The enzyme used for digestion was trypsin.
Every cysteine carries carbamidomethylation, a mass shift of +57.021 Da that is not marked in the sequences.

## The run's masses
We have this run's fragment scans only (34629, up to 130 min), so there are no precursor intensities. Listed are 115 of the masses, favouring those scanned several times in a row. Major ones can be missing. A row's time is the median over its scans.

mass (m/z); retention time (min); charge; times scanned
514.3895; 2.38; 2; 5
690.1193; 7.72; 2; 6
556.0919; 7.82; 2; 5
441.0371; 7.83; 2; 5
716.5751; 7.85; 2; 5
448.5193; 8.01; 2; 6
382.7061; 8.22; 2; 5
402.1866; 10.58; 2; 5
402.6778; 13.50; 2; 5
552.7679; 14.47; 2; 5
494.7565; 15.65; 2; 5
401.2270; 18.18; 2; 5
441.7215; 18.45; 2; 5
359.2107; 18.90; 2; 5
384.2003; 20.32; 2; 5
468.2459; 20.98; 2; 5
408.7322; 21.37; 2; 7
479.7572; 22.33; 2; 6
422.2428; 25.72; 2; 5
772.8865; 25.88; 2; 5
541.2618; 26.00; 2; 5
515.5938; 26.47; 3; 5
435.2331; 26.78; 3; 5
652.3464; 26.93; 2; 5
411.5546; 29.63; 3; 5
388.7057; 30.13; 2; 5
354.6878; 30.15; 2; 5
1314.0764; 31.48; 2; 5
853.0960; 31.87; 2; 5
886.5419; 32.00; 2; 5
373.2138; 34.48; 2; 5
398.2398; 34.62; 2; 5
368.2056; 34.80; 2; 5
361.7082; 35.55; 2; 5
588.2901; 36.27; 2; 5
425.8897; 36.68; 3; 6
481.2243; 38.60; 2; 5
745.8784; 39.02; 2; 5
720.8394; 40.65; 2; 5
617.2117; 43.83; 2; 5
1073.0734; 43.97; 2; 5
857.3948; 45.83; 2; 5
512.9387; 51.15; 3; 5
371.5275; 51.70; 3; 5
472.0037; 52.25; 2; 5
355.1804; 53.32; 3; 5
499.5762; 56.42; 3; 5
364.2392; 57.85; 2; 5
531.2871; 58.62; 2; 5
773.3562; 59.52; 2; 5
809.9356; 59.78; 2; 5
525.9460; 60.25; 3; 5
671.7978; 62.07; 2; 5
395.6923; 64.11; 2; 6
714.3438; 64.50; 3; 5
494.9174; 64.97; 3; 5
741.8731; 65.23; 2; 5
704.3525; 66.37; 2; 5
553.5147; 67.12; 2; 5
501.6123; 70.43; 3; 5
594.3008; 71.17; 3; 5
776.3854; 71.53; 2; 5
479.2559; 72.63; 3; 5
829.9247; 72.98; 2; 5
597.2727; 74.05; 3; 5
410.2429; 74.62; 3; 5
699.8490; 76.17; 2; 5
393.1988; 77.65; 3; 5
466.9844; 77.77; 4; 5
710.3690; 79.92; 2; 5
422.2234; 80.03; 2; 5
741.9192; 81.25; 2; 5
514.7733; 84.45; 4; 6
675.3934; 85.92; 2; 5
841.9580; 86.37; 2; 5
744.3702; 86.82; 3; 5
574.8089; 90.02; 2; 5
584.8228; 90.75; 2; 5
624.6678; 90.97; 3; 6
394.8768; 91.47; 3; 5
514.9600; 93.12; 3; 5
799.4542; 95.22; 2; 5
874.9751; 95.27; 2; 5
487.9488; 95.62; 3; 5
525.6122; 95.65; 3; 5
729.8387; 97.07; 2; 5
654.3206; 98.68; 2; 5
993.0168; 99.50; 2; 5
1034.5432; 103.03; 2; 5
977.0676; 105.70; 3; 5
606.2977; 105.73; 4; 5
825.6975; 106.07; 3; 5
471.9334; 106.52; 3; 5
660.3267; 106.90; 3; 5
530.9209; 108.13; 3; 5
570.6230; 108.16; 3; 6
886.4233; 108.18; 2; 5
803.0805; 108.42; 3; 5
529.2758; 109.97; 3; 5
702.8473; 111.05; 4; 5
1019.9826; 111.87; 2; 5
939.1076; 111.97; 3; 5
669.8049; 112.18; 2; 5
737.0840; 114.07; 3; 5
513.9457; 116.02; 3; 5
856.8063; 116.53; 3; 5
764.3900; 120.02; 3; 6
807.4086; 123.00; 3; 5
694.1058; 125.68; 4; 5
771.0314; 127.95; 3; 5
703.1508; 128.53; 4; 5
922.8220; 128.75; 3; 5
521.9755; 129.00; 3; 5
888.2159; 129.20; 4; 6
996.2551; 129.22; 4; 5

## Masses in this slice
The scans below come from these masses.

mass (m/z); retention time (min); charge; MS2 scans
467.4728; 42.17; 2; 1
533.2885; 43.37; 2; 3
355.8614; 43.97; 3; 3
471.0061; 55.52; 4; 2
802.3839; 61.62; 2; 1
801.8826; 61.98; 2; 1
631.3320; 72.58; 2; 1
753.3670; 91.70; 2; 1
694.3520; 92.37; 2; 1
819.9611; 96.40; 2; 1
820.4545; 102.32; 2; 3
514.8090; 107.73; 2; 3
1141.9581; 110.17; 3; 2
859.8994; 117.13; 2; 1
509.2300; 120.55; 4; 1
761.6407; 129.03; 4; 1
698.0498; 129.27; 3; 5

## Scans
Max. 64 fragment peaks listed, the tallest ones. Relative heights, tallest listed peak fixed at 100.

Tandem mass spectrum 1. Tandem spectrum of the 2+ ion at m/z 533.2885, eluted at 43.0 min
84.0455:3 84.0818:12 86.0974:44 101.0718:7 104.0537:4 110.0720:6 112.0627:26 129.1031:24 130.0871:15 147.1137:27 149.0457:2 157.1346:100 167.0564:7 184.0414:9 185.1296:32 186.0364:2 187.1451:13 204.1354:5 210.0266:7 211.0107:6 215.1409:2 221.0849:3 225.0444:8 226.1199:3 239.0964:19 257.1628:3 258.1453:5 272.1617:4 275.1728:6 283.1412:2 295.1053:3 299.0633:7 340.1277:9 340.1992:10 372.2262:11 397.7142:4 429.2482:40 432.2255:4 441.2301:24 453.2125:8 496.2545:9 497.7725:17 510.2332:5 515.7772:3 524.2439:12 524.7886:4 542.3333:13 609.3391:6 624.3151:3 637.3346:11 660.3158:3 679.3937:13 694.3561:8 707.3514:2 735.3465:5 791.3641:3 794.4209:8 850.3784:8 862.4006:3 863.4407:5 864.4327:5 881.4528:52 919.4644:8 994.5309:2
Annotated peaks:
ion	m/z
y1	147.1137
y2	275.1728
y3	372.2262
y4	429.2482
y5	542.3333
y6	679.3937
y6^2+	340.1992
y7	794.4209
y7^2+	397.7142
y8	881.4528
y8^2+	441.2301
y9	994.5309
y9^2+	497.7725
b2	185.1296
b3	272.1617
b5	524.2439
b6	637.3346
b7	694.3561
b9	919.4644
y1-H2O	129.1031
y1-NH3	130.0871
y2-H2O	257.1628
y2-NH3	258.1453
y8-H2O	863.4407
y8-NH3	864.4327
y8-H2O^2+	432.2255
a2	157.1346
a5	496.2545
a6	609.3391
int(PQ)	226.1199
int(GPQ)	283.1412
int(SDH)	340.1277
int(LSDH)	453.2125
immonium Q-NH3	84.0455
immonium K-NH3	84.0818
immonium L/I	86.0974
immonium Q	101.0718
immonium H	110.0720
Interpretation: ALSDHIGPQK (99%)

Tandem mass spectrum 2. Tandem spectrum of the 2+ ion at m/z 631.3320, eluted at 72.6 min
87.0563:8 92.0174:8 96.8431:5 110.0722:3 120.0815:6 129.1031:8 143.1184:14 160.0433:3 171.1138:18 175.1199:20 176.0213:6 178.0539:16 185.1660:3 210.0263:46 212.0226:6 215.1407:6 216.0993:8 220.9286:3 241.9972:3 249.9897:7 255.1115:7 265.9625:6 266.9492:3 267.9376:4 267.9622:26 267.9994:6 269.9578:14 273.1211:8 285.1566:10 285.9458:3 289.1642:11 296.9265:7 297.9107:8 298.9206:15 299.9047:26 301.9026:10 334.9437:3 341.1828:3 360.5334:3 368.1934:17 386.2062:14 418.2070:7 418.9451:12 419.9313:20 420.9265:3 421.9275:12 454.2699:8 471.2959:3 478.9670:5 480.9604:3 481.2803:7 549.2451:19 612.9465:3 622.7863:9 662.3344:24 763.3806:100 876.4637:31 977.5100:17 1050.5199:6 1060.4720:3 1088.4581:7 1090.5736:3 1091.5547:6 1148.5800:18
Annotated peaks:
ion	m/z
y1	175.1199
y3	289.1642
y4	418.2070
y5	549.2451
y6	662.3344
y7	763.3806
y8	876.4637
y9	977.5100
y10	1091.5547
y11	1148.5800
b2	171.1138
b3	285.1566
b4	386.2062
b4-H2O	368.1934
b5-H2O	481.2803
a2	143.1184
int(TI)	215.1407
int(NT)	216.0993
int(GNT-H2O)	255.1115
int(GNT)	273.1211
immonium N	87.0563
Interpretation: IGNTITIMEGGR (99%)

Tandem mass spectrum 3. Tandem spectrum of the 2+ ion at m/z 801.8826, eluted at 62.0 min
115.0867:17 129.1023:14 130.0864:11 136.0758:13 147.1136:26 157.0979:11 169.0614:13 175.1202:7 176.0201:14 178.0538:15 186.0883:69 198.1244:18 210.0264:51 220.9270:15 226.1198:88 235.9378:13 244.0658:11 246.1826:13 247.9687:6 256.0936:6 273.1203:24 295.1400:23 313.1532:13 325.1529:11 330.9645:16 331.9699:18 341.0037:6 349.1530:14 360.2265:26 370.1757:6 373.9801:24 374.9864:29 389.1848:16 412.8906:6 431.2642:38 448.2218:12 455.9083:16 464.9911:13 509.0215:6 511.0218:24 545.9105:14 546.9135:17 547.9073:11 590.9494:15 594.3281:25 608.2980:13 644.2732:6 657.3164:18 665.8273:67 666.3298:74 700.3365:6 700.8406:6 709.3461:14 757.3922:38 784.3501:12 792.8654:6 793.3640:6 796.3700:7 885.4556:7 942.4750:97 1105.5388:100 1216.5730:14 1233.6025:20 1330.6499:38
Annotated peaks:
ion	m/z
y1	147.1136
y2	246.1826
y3	360.2265
y4	431.2642
y5	594.3281
y6	757.3922
y7	885.4556
y8	942.4750
y9	1105.5388
y10	1233.6025
y11	1330.6499
y11^2+	665.8273
y12^2+	709.3461
b2	186.0883
b3	273.1203
b4	370.1757
y1-H2O	129.1023
y1-NH3	130.0864
y10-NH3	1216.5730
y11-NH3^2+	657.3164
y12-H2O^2+	700.3365
b2-NH3	169.0614
b3-NH3	256.0936
b6-NH3	644.2732
int(PQ-CO)	198.1244
int(PQ)	226.1198
int(SPQ-H2O)	295.1400
int(SPQ)	313.1532
int(QYG)	349.1530
int(PQY)	389.1848
int(YANV)	448.2218
immonium Y	136.0758
y11^2+ iso1	666.3298
y12-H2O^2+ iso1	700.8406
Interpretation: ANSPQYGQYYANVK (99%)

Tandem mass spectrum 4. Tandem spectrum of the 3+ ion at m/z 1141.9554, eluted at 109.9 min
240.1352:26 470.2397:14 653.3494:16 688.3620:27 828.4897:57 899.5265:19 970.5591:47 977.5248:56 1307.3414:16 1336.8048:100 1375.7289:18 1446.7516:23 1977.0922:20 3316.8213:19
Annotated peaks:
ion	m/z
y8	828.4897
y9	899.5265
y10	970.5591
y14	1336.8048
y21	1977.0922
b10	977.5248
b14	1375.7289
b14^2+	688.3620
b15	1446.7516
int(AAP)	240.1352
Interpretation: QTQAVHAVAAPVMAAPAAVNSTPVAVAAPAVVDISK as its M+1 isotope (60%)

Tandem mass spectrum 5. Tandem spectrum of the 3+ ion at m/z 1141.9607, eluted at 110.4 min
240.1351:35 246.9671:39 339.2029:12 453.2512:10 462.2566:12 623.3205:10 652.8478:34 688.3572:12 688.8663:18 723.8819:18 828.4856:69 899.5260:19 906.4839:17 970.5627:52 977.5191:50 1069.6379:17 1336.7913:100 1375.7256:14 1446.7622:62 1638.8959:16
Annotated peaks:
ion	m/z
y4	462.2566
y8	828.4856
y9	899.5260
y10	970.5627
y11	1069.6379
y14	1336.7913
y17	1638.8959
b9	906.4839
b10	977.5191
b13^2+	652.8478
b14	1375.7256
b14^2+	688.3572
b15	1446.7622
b15^2+	723.8819
int(AAP)	240.1351
int(VAAP)	339.2029
int(PAAVN)	453.2512
Interpretation: QTQAVHAVAAPVMAAPAAVNSTPVAVAAPAVVDISK as its M+1 isotope (90%)

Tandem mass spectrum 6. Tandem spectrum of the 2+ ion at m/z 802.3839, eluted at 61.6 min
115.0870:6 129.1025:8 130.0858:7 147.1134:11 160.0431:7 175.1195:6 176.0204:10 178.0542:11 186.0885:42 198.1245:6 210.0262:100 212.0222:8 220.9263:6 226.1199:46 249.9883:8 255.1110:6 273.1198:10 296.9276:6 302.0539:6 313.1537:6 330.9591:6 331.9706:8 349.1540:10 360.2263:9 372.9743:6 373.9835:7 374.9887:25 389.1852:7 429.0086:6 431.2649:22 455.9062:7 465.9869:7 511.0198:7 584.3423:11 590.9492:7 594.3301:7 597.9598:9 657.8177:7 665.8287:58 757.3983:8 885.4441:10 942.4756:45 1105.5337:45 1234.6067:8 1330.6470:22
Annotated peaks:
ion	m/z
y1	147.1134
y3	360.2263
y4	431.2649
y5	594.3301
y6	757.3983
y7	885.4441
y8	942.4756
y9	1105.5337
y11	1330.6470
y11^2+	665.8287
b2	186.0885
b3	273.1198
y1-H2O	129.1025
y1-NH3	130.0858
b3-H2O	255.1110
int(PQ-CO)	198.1245
int(PQ)	226.1199
int(SPQ)	313.1537
int(QYG)	349.1540
int(PQY)	389.1852
Interpretation: ANSPQYGQYYANVK as its M+1 isotope (99%)

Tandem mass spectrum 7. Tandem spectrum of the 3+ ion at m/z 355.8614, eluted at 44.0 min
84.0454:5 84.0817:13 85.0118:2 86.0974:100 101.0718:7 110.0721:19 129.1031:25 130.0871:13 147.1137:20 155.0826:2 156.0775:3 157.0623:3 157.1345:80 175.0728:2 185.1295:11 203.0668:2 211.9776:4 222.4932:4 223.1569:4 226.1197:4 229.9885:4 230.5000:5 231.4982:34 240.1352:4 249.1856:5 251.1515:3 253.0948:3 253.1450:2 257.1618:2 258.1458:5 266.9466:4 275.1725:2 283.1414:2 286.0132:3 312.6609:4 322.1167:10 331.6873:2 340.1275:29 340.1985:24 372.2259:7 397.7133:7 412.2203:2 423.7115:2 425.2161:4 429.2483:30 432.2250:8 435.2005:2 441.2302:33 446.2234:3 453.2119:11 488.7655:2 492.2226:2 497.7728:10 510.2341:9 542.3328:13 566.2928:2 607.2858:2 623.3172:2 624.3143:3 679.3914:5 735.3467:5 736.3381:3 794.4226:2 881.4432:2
The same neutral mass as scan 1, at another charge. Shared peaks include scan 1's y4, y5, y6, y6^2+, y7, y7^2+, y8^2+ and y9^2+.
Annotated peaks:
ion	m/z
y1	147.1137
y2	275.1725
y3	372.2259
y4	429.2483
y5	542.3328
y6	679.3914
y6^2+	340.1985
y7	794.4226
y7^2+	397.7133
y8^2+	441.2302
y9^2+	497.7728
b2	185.1295
y1-H2O	129.1031
y1-NH3	130.0871
y2-H2O	257.1618
y2-NH3	258.1458
y4-NH3	412.2203
y6-NH3^2+	331.6873
y8-H2O^2+	432.2250
y9-H2O^2+	488.7655
a2	157.1345
int(GP)	155.0826
int(SD-CO)	175.0728
int(SD)	203.0668
int(HI-CO)	223.1569
int(PQ)	226.1197
int(HI)	251.1515
int(DH)	253.0948
int(GPQ)	283.1414
int(SDH-H2O)	322.1167
int(SDH)	340.1275
int(LSDH)	453.2119
immonium Q-NH3	84.0454
immonium K-NH3	84.0817
immonium L/I	86.0974
immonium Q	101.0718
immonium H	110.0721
Interpretation: ALSDHIGPQK (99%)

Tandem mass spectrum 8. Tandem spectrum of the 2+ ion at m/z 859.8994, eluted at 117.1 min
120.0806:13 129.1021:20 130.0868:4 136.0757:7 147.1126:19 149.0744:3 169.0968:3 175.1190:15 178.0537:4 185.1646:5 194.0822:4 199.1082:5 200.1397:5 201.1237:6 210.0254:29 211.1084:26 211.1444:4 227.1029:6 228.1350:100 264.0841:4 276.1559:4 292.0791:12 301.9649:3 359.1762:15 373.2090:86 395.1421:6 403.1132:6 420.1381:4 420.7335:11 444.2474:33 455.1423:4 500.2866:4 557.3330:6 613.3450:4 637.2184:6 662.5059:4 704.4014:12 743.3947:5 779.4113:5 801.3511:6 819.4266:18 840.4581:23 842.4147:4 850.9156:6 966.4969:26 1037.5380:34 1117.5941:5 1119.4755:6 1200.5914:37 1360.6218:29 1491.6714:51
Annotated peaks:
ion	m/z
y1	147.1126
y2	276.1559
y3	373.2090
y4	444.2474
y5	557.3330
y6	704.4014
y7	819.4266
y8	966.4969
y9	1037.5380
y10	1200.5914
y11	1360.6218
y12	1491.6714
b2	228.1350
b3	359.1762
y1-H2O	129.1021
y1-NH3	130.0868
b2-NH3	211.1084
a2	200.1397
int(AP)	169.0968
int(PE-CO)	199.1082
int(PE)	227.1029
int(MC-CO)	264.0841
int(MC)	292.0791
int(CYA)	395.1421
int(QMC)	420.1381
int(MCY)	455.1423
immonium F	120.0806
immonium Y	136.0757
Interpretation: VQMCYAFDFLAPEK (99%)

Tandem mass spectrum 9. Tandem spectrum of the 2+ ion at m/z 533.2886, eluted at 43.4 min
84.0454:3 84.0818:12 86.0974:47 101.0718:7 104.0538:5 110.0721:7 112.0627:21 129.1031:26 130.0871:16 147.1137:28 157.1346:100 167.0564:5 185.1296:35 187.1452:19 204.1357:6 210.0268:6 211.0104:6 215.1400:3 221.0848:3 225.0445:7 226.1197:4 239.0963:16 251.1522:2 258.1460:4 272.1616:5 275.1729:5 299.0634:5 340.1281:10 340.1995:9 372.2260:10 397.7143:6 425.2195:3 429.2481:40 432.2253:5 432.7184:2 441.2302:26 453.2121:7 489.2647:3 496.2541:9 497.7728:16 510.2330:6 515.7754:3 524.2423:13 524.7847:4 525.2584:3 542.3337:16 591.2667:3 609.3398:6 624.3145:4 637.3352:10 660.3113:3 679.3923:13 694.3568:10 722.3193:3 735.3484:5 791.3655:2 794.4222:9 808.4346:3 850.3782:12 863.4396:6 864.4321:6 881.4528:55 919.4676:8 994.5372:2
The same precursor as scan 1 and at about the same time. The peaks in common include that scan's y6, y6^2+, y7, y7^2+, y8, y8^2+, y9 and y9^2+.
Annotated peaks:
ion	m/z
y1	147.1137
y2	275.1729
y3	372.2260
y4	429.2481
y5	542.3337
y6	679.3923
y6^2+	340.1995
y7	794.4222
y7^2+	397.7143
y8	881.4528
y8^2+	441.2302
y9	994.5372
y9^2+	497.7728
b2	185.1296
b3	272.1616
b6	637.3352
b7	694.3568
b9	919.4676
y1-H2O	129.1031
y1-NH3	130.0871
y2-NH3	258.1460
y8-H2O	863.4396
y8-NH3	864.4321
y8-H2O^2+	432.2253
y8-NH3^2+	432.7184
a2	157.1346
a6	609.3398
int(PQ)	226.1197
int(HI)	251.1522
int(SDH)	340.1281
int(LSDH)	453.2121
immonium Q-NH3	84.0454
immonium K-NH3	84.0818
immonium L/I	86.0974
immonium Q	101.0718
immonium H	110.0721
Interpretation: ALSDHIGPQK (99%)

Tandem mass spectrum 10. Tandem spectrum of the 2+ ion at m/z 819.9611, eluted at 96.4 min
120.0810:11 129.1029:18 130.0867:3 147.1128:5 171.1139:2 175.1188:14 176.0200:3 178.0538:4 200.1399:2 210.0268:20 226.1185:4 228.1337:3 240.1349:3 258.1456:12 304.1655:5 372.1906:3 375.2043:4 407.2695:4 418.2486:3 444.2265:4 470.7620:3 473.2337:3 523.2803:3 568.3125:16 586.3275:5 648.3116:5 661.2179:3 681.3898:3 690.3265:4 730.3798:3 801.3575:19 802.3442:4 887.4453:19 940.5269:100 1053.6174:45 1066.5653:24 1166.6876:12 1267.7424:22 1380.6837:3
Annotated peaks:
ion	m/z
y1	175.1188
y7	730.3798
y9	940.5269
y9^2+	470.7620
y10	1053.6174
y11	1166.6876
y12	1267.7424
b4	372.1906
b5	473.2337
b6	586.3275
b3-H2O	226.1185
b6-H2O	568.3125
b7-H2O	681.3898
int(VQ-CO)	200.1399
int(VQ)	228.1337
Interpretation: GSVQTIIPLAENGALR (90%)

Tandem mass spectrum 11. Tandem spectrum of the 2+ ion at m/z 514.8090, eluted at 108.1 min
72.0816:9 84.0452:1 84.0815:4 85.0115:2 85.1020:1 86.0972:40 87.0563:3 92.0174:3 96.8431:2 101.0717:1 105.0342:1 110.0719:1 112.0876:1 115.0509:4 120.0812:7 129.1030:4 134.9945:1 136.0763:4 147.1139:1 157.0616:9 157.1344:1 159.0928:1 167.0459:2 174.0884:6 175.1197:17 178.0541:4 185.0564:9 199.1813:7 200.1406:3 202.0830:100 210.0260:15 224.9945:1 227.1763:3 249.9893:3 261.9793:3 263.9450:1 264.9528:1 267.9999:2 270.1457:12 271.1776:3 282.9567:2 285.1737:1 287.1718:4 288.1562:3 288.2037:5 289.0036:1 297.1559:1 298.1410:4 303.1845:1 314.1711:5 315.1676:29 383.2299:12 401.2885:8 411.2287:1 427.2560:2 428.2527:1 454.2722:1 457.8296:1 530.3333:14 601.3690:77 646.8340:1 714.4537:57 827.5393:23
Annotated peaks:
ion	m/z
y1	175.1197
y2	288.2037
y3	401.2885
y4	530.3333
y5	601.3690
y6	714.4537
y7	827.5393
b2	202.0830
b3	315.1676
b4	428.2527
y2-NH3	271.1776
b2-NH3	185.0564
b3-H2O	297.1559
b3-NH3	298.1410
b4-NH3	411.2287
a2	174.0884
a3	287.1718
int(LL-CO)	199.1813
int(LL)	227.1763
int(LAE)	314.1711
int(LLAE)	427.2560
immonium E-H2O	84.0452
immonium L/I	86.0972
immonium N	87.0563
immonium R-NH3	112.0876
Interpretation: SNLLAELIR (99%)

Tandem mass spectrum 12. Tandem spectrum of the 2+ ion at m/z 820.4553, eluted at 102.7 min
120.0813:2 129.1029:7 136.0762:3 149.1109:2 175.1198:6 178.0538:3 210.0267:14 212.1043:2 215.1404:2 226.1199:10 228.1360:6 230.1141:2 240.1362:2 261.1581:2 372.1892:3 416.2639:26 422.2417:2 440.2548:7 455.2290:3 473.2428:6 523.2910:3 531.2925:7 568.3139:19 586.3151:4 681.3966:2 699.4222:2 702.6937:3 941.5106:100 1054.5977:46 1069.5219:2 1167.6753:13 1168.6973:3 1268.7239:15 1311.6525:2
Compared with scan 10, this peptide measures about 0.99 Da heavier. Shared peaks include that scan's b4, b5, b6 and y1. Shifted by that mass: scan 10's y9 to 941.5106, y10 to 1054.5977, y11 to 1167.6753, y12 to 1268.7239.
Annotated peaks:
ion	m/z
y1	175.1198
y4	416.2639
y5	531.2925
y9	941.5106
y10	1054.5977
y11	1167.6753
y12	1268.7239
b4	372.1892
b5	473.2428
b6	586.3151
b3-H2O	226.1199
b5-H2O	455.2290
b6-H2O	568.3139
b7-H2O	681.3966
int(QT-H2O)	212.1043
int(TI)	215.1404
int(VQ)	228.1360
int(QT)	230.1141
Interpretation: GSVQTIIPLAEN(+0.98)GALR (90%)

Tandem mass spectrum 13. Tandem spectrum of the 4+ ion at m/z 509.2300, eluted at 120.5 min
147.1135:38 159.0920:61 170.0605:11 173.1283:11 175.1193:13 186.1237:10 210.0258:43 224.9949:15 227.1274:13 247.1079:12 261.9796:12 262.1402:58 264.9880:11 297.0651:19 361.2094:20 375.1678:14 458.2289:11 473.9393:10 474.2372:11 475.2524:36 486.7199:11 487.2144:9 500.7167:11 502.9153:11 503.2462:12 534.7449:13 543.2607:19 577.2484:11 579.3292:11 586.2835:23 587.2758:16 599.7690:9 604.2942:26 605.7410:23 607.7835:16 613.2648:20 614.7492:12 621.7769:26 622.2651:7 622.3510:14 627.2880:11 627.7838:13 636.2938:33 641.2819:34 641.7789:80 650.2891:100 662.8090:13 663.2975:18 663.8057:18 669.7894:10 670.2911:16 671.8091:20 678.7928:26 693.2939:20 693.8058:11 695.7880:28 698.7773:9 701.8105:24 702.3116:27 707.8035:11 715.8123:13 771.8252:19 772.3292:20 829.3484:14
Annotated peaks: none made
Interpretation: unknown

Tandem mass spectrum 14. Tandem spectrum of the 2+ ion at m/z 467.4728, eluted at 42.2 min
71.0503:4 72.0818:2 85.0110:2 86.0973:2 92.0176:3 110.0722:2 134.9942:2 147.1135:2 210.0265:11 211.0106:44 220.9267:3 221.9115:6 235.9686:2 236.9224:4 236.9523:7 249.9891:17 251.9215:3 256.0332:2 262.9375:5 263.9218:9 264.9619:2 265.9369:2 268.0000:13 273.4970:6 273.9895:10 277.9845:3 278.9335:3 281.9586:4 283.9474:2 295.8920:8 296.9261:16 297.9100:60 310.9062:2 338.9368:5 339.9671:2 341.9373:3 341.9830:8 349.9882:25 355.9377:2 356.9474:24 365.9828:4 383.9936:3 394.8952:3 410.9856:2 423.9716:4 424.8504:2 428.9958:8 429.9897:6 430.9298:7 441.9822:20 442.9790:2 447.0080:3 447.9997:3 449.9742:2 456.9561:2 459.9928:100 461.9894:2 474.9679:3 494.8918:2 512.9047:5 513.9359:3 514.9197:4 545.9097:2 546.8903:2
Annotated peaks: none made
Interpretation: unassigned

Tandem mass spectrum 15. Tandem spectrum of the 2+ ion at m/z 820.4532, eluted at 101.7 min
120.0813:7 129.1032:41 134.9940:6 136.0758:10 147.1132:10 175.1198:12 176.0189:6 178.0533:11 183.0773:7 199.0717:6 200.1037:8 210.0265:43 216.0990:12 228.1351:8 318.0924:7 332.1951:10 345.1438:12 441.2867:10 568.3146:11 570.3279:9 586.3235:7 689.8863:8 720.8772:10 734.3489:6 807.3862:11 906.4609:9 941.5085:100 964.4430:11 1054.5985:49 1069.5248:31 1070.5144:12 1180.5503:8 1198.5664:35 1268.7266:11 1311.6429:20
The same precursor as scan 12. Shared peaks include scan 12's b6, y1, y9, y10 and y12.
Annotated peaks:
ion	m/z
y1	175.1198
y9	941.5085
y10	1054.5985
y12	1268.7266
b6	586.3235
y13-H2O^2+	689.8863
b6-H2O	568.3146
Interpretation: GSVQTIIPLAEN(+0.98)GALR (60%)

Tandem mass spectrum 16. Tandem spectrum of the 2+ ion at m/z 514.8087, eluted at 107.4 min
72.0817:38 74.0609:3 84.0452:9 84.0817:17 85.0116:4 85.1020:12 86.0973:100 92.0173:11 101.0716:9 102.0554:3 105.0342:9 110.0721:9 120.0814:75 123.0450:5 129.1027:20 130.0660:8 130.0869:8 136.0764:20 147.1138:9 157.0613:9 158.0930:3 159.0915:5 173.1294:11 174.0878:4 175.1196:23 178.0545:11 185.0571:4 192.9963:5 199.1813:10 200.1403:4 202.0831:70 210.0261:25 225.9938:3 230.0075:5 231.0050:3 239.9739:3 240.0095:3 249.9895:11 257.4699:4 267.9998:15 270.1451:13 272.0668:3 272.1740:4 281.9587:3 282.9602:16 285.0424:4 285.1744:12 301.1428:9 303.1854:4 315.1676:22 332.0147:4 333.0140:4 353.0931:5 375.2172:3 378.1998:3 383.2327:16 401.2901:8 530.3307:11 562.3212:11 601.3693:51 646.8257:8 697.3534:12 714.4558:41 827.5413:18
Same precursor as scan 11. The peaks in common include scan 11's b2, b3, y1, y3, y4, y5, y6 and y7.
Annotated peaks:
ion	m/z
y1	175.1196
y3	401.2901
y4	530.3307
y5	601.3693
y6	714.4558
y7	827.5413
b2	202.0831
b3	315.1676
y1-NH3	158.0930
b2-NH3	185.0571
a2	174.0878
immonium E-H2O	84.0452
immonium L/I	86.0973
immonium E	102.0554
Interpretation: SNLLAELIR (99%)

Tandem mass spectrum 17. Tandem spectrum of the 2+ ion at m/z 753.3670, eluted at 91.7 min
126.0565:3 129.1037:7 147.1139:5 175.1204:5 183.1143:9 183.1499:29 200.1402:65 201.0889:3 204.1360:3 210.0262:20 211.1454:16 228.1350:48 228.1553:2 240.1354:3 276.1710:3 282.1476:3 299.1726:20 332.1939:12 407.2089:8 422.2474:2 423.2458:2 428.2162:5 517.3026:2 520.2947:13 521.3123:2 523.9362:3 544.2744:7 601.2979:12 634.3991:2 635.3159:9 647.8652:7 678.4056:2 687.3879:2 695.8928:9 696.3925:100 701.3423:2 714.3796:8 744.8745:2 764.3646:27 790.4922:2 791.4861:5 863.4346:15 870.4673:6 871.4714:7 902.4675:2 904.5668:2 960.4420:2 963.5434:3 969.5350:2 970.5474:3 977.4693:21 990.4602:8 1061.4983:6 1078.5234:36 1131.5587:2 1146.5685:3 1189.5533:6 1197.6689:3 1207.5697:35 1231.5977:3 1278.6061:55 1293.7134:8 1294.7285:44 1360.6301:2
Annotated peaks:
ion	m/z
y1	175.1204
y2	276.1710
y3	407.2089
y4	520.2947
y5	635.3159
y6	764.3646
y7	863.4346
y8	977.4693
y9	1078.5234
y10	1207.5697
y11	1278.6061
b2	228.1350
b3	299.1726
b4	428.2162
y8-NH3	960.4420
y9-NH3	1061.4983
y10-H2O	1189.5533
b3-NH3	282.1476
a2	200.1402
int(AE)	201.0889
Interpretation: NLAETNVEDIMTR (99%)

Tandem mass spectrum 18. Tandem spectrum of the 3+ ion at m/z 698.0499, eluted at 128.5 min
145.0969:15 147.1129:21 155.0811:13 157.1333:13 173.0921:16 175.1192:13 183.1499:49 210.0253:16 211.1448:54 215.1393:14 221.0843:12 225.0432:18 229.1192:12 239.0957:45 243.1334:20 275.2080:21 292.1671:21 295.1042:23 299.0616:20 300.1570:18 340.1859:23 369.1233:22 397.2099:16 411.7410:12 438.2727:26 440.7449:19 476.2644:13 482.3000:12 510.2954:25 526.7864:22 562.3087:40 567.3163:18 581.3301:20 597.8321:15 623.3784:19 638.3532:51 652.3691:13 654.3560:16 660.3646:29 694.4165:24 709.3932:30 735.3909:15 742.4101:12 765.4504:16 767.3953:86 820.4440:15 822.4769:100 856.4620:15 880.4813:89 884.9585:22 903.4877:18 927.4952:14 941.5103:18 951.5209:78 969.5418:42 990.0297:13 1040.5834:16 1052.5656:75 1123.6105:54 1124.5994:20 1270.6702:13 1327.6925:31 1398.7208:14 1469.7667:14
Annotated peaks:
ion	m/z
y1	147.1129
y2	275.2080
y3	438.2727
y4	567.3163
y5	638.3532
y6	767.3953
y7	880.4813
y7^2+	440.7449
y8	951.5209
y8^2+	476.2644
y9	1052.5656
y9^2+	526.7864
y10	1123.6105
y10^2+	562.3087
y11	1270.6702
y12	1327.6925
y13	1398.7208
y14	1469.7667
y14^2+	735.3909
y16^2+	820.4440
y17^2+	884.9585
y18^2+	941.5103
y19^2+	990.0297
b2	211.1448
b5	510.2954
b6	623.3784
b7	694.4165
b8	765.4504
b9	822.4769
b10	969.5418
b11	1040.5834
a2	183.1499
a5	482.3000
int(AT-CO)	145.0969
int(AT-H2O)	155.0811
int(AT)	173.0921
int(LE-CO)	215.1393
int(LE)	243.1334
int(YK)	292.1671
int(LEG)	300.1570
int(PLE)	340.1859
int(PLEG)	397.2099
int(PLEGIA)	581.3301
Interpretation: IPLEGIAAGFATALEAEYKK (99%)

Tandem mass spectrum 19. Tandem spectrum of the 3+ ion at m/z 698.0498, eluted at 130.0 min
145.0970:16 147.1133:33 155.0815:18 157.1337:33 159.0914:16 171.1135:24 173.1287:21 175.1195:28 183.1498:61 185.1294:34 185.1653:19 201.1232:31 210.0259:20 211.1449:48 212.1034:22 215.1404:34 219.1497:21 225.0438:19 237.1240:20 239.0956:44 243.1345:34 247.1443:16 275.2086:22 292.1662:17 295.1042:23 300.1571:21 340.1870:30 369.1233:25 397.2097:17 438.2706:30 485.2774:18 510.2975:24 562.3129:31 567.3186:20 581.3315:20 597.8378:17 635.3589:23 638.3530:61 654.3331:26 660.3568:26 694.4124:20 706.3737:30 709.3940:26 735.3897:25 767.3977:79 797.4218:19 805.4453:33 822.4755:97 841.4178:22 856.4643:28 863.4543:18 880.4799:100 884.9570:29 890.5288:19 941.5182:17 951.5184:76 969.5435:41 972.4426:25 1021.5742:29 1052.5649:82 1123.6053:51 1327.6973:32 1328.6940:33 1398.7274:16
Same precursor as scan 18. Recurring here: that scan's y8, y9, y10, y10^2+, y12, y13, y14^2+ and y17^2+.
Annotated peaks:
ion	m/z
y1	147.1133
y2	275.2086
y3	438.2706
y4	567.3186
y5	638.3530
y6	767.3977
y7	880.4799
y8	951.5184
y9	1052.5649
y10	1123.6053
y10^2+	562.3129
y12	1327.6973
y13	1398.7274
y14^2+	735.3897
y17^2+	884.9570
y19^3+	660.3568
b2	211.1449
b5	510.2975
b7	694.4124
b9	822.4755
b10	969.5435
y7-NH3	863.4543
a2	183.1498
int(IA-CO)	157.1337
int(GI)	171.1135
int(IA)	185.1294
int(LE-CO)	215.1404
int(LE)	243.1345
int(YK)	292.1662
int(LEG)	300.1571
int(PLE)	340.1870
int(PLEG)	397.2097
int(PLEGIA)	581.3315
y12 iso1	1328.6940
Interpretation: IPLEGIAAGFATALEAEYKK (99%)

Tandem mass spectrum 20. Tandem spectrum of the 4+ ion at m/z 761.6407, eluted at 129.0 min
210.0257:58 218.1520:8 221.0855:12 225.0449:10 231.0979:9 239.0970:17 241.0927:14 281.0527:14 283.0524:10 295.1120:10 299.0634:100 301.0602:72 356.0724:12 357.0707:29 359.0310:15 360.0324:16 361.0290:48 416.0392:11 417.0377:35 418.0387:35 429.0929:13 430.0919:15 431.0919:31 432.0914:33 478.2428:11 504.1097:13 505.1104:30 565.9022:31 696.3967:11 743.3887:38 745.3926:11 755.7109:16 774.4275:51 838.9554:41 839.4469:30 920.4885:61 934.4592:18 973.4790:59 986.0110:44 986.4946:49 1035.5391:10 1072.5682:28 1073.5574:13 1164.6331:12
Annotated peaks: none made
Interpretation: no confident match

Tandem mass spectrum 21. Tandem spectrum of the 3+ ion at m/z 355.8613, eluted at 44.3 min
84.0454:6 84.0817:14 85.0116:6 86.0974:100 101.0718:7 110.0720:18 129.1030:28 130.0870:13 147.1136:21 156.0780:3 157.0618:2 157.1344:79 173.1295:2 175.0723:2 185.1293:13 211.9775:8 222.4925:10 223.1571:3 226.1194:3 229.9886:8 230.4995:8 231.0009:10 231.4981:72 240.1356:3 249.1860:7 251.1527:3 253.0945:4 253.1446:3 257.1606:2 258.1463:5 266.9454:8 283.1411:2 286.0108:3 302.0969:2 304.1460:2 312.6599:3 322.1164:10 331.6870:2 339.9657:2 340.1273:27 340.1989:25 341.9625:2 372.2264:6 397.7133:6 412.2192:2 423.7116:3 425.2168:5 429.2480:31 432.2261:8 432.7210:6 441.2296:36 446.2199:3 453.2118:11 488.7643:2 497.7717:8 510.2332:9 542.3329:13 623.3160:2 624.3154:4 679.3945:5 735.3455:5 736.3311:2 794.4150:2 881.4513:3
The same precursor as scan 7 and at about the same time. The peaks in common include scan 7's y4, y5, y6, y6^2+, y7, y7^2+, y8^2+ and y9^2+.
Annotated peaks:
ion	m/z
y1	147.1136
y3	372.2264
y4	429.2480
y5	542.3329
y6	679.3945
y6^2+	340.1989
y7	794.4150
y7^2+	397.7133
y8	881.4513
y8^2+	441.2296
y9^2+	497.7717
b2	185.1293
y1-H2O	129.1030
y1-NH3	130.0870
y2-H2O	257.1606
y2-NH3	258.1463
y4-NH3	412.2192
y6-NH3^2+	331.6870
y8-H2O^2+	432.2261
y8-NH3^2+	432.7210
y9-H2O^2+	488.7643
a2	157.1344
int(HI-CO)	223.1571
int(PQ)	226.1194
int(HI)	251.1527
int(DH)	253.0945
int(GPQ)	283.1411
int(SDH-H2O)	322.1164
int(SDH)	340.1273
int(LSDH)	453.2118
immonium Q-NH3	84.0454
immonium K-NH3	84.0817
immonium L/I	86.0974
immonium Q	101.0718
immonium H	110.0720
Interpretation: ALSDHIGPQK (99%)

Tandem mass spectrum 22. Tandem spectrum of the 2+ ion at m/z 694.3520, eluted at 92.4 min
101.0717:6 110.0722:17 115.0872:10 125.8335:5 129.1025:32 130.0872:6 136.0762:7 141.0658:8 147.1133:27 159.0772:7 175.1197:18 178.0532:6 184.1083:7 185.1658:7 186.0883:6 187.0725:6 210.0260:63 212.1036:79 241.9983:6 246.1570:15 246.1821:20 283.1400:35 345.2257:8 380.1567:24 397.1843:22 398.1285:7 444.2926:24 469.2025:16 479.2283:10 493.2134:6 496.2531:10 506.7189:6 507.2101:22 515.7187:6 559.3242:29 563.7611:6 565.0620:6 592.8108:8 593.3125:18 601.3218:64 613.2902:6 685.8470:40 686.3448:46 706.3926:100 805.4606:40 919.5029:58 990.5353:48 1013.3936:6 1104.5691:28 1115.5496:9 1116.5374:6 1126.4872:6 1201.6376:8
Annotated peaks:
ion	m/z
y1	175.1197
y2	246.1570
y3	345.2257
y4	444.2926
y5	559.3242
y6	706.3926
y7	805.4606
y8	919.5029
y9	990.5353
y11	1201.6376
y11^2+	601.3218
b2	187.0725
b5	469.2025
y11-NH3^2+	592.8108
b4-H2O	380.1567
a2	159.0772
p-NH3^2+	685.8470
int(PN-CO)	184.1083
int(NA)	186.0883
int(PN)	212.1036
int(PNA)	283.1400
int(PNAN)	397.1843
int(PNANV)	496.2531
p-NH3^2+ iso1	686.3448
Interpretation: ADPNANVFDVVAR (99%)

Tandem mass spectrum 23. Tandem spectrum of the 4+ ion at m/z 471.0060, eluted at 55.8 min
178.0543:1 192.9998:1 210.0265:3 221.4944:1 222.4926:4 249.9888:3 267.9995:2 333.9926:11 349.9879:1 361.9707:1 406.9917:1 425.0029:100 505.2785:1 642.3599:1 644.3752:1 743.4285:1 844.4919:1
Annotated peaks: none made
Interpretation: unknown

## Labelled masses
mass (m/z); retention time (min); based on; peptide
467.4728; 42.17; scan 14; unassigned
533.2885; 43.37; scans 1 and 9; ALSDHIGPQK
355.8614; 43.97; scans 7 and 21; ALSDHIGPQK
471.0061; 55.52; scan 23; unassigned
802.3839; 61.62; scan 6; ANSPQYGQYYANVK as its M+1 isotope
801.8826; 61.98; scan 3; ANSPQYGQYYANVK
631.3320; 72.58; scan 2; IGNTITIMEGGR
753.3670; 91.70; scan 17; NLAETNVEDIMTR
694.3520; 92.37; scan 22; ADPNANVFDVVAR
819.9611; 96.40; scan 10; GSVQTIIPLAENGALR
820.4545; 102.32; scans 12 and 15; GSVQTIIPLAEN(+0.98)GALR
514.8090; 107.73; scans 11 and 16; SNLLAELIR
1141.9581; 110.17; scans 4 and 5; QTQAVHAVAAPVMAAPAAVNSTPVAVAAPAVVDISK as its M+1 isotope
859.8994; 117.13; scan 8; VQMCYAFDFLAPEK
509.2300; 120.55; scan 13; unassigned
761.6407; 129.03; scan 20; unassigned
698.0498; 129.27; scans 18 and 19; IPLEGIAAGFATALEAEYKK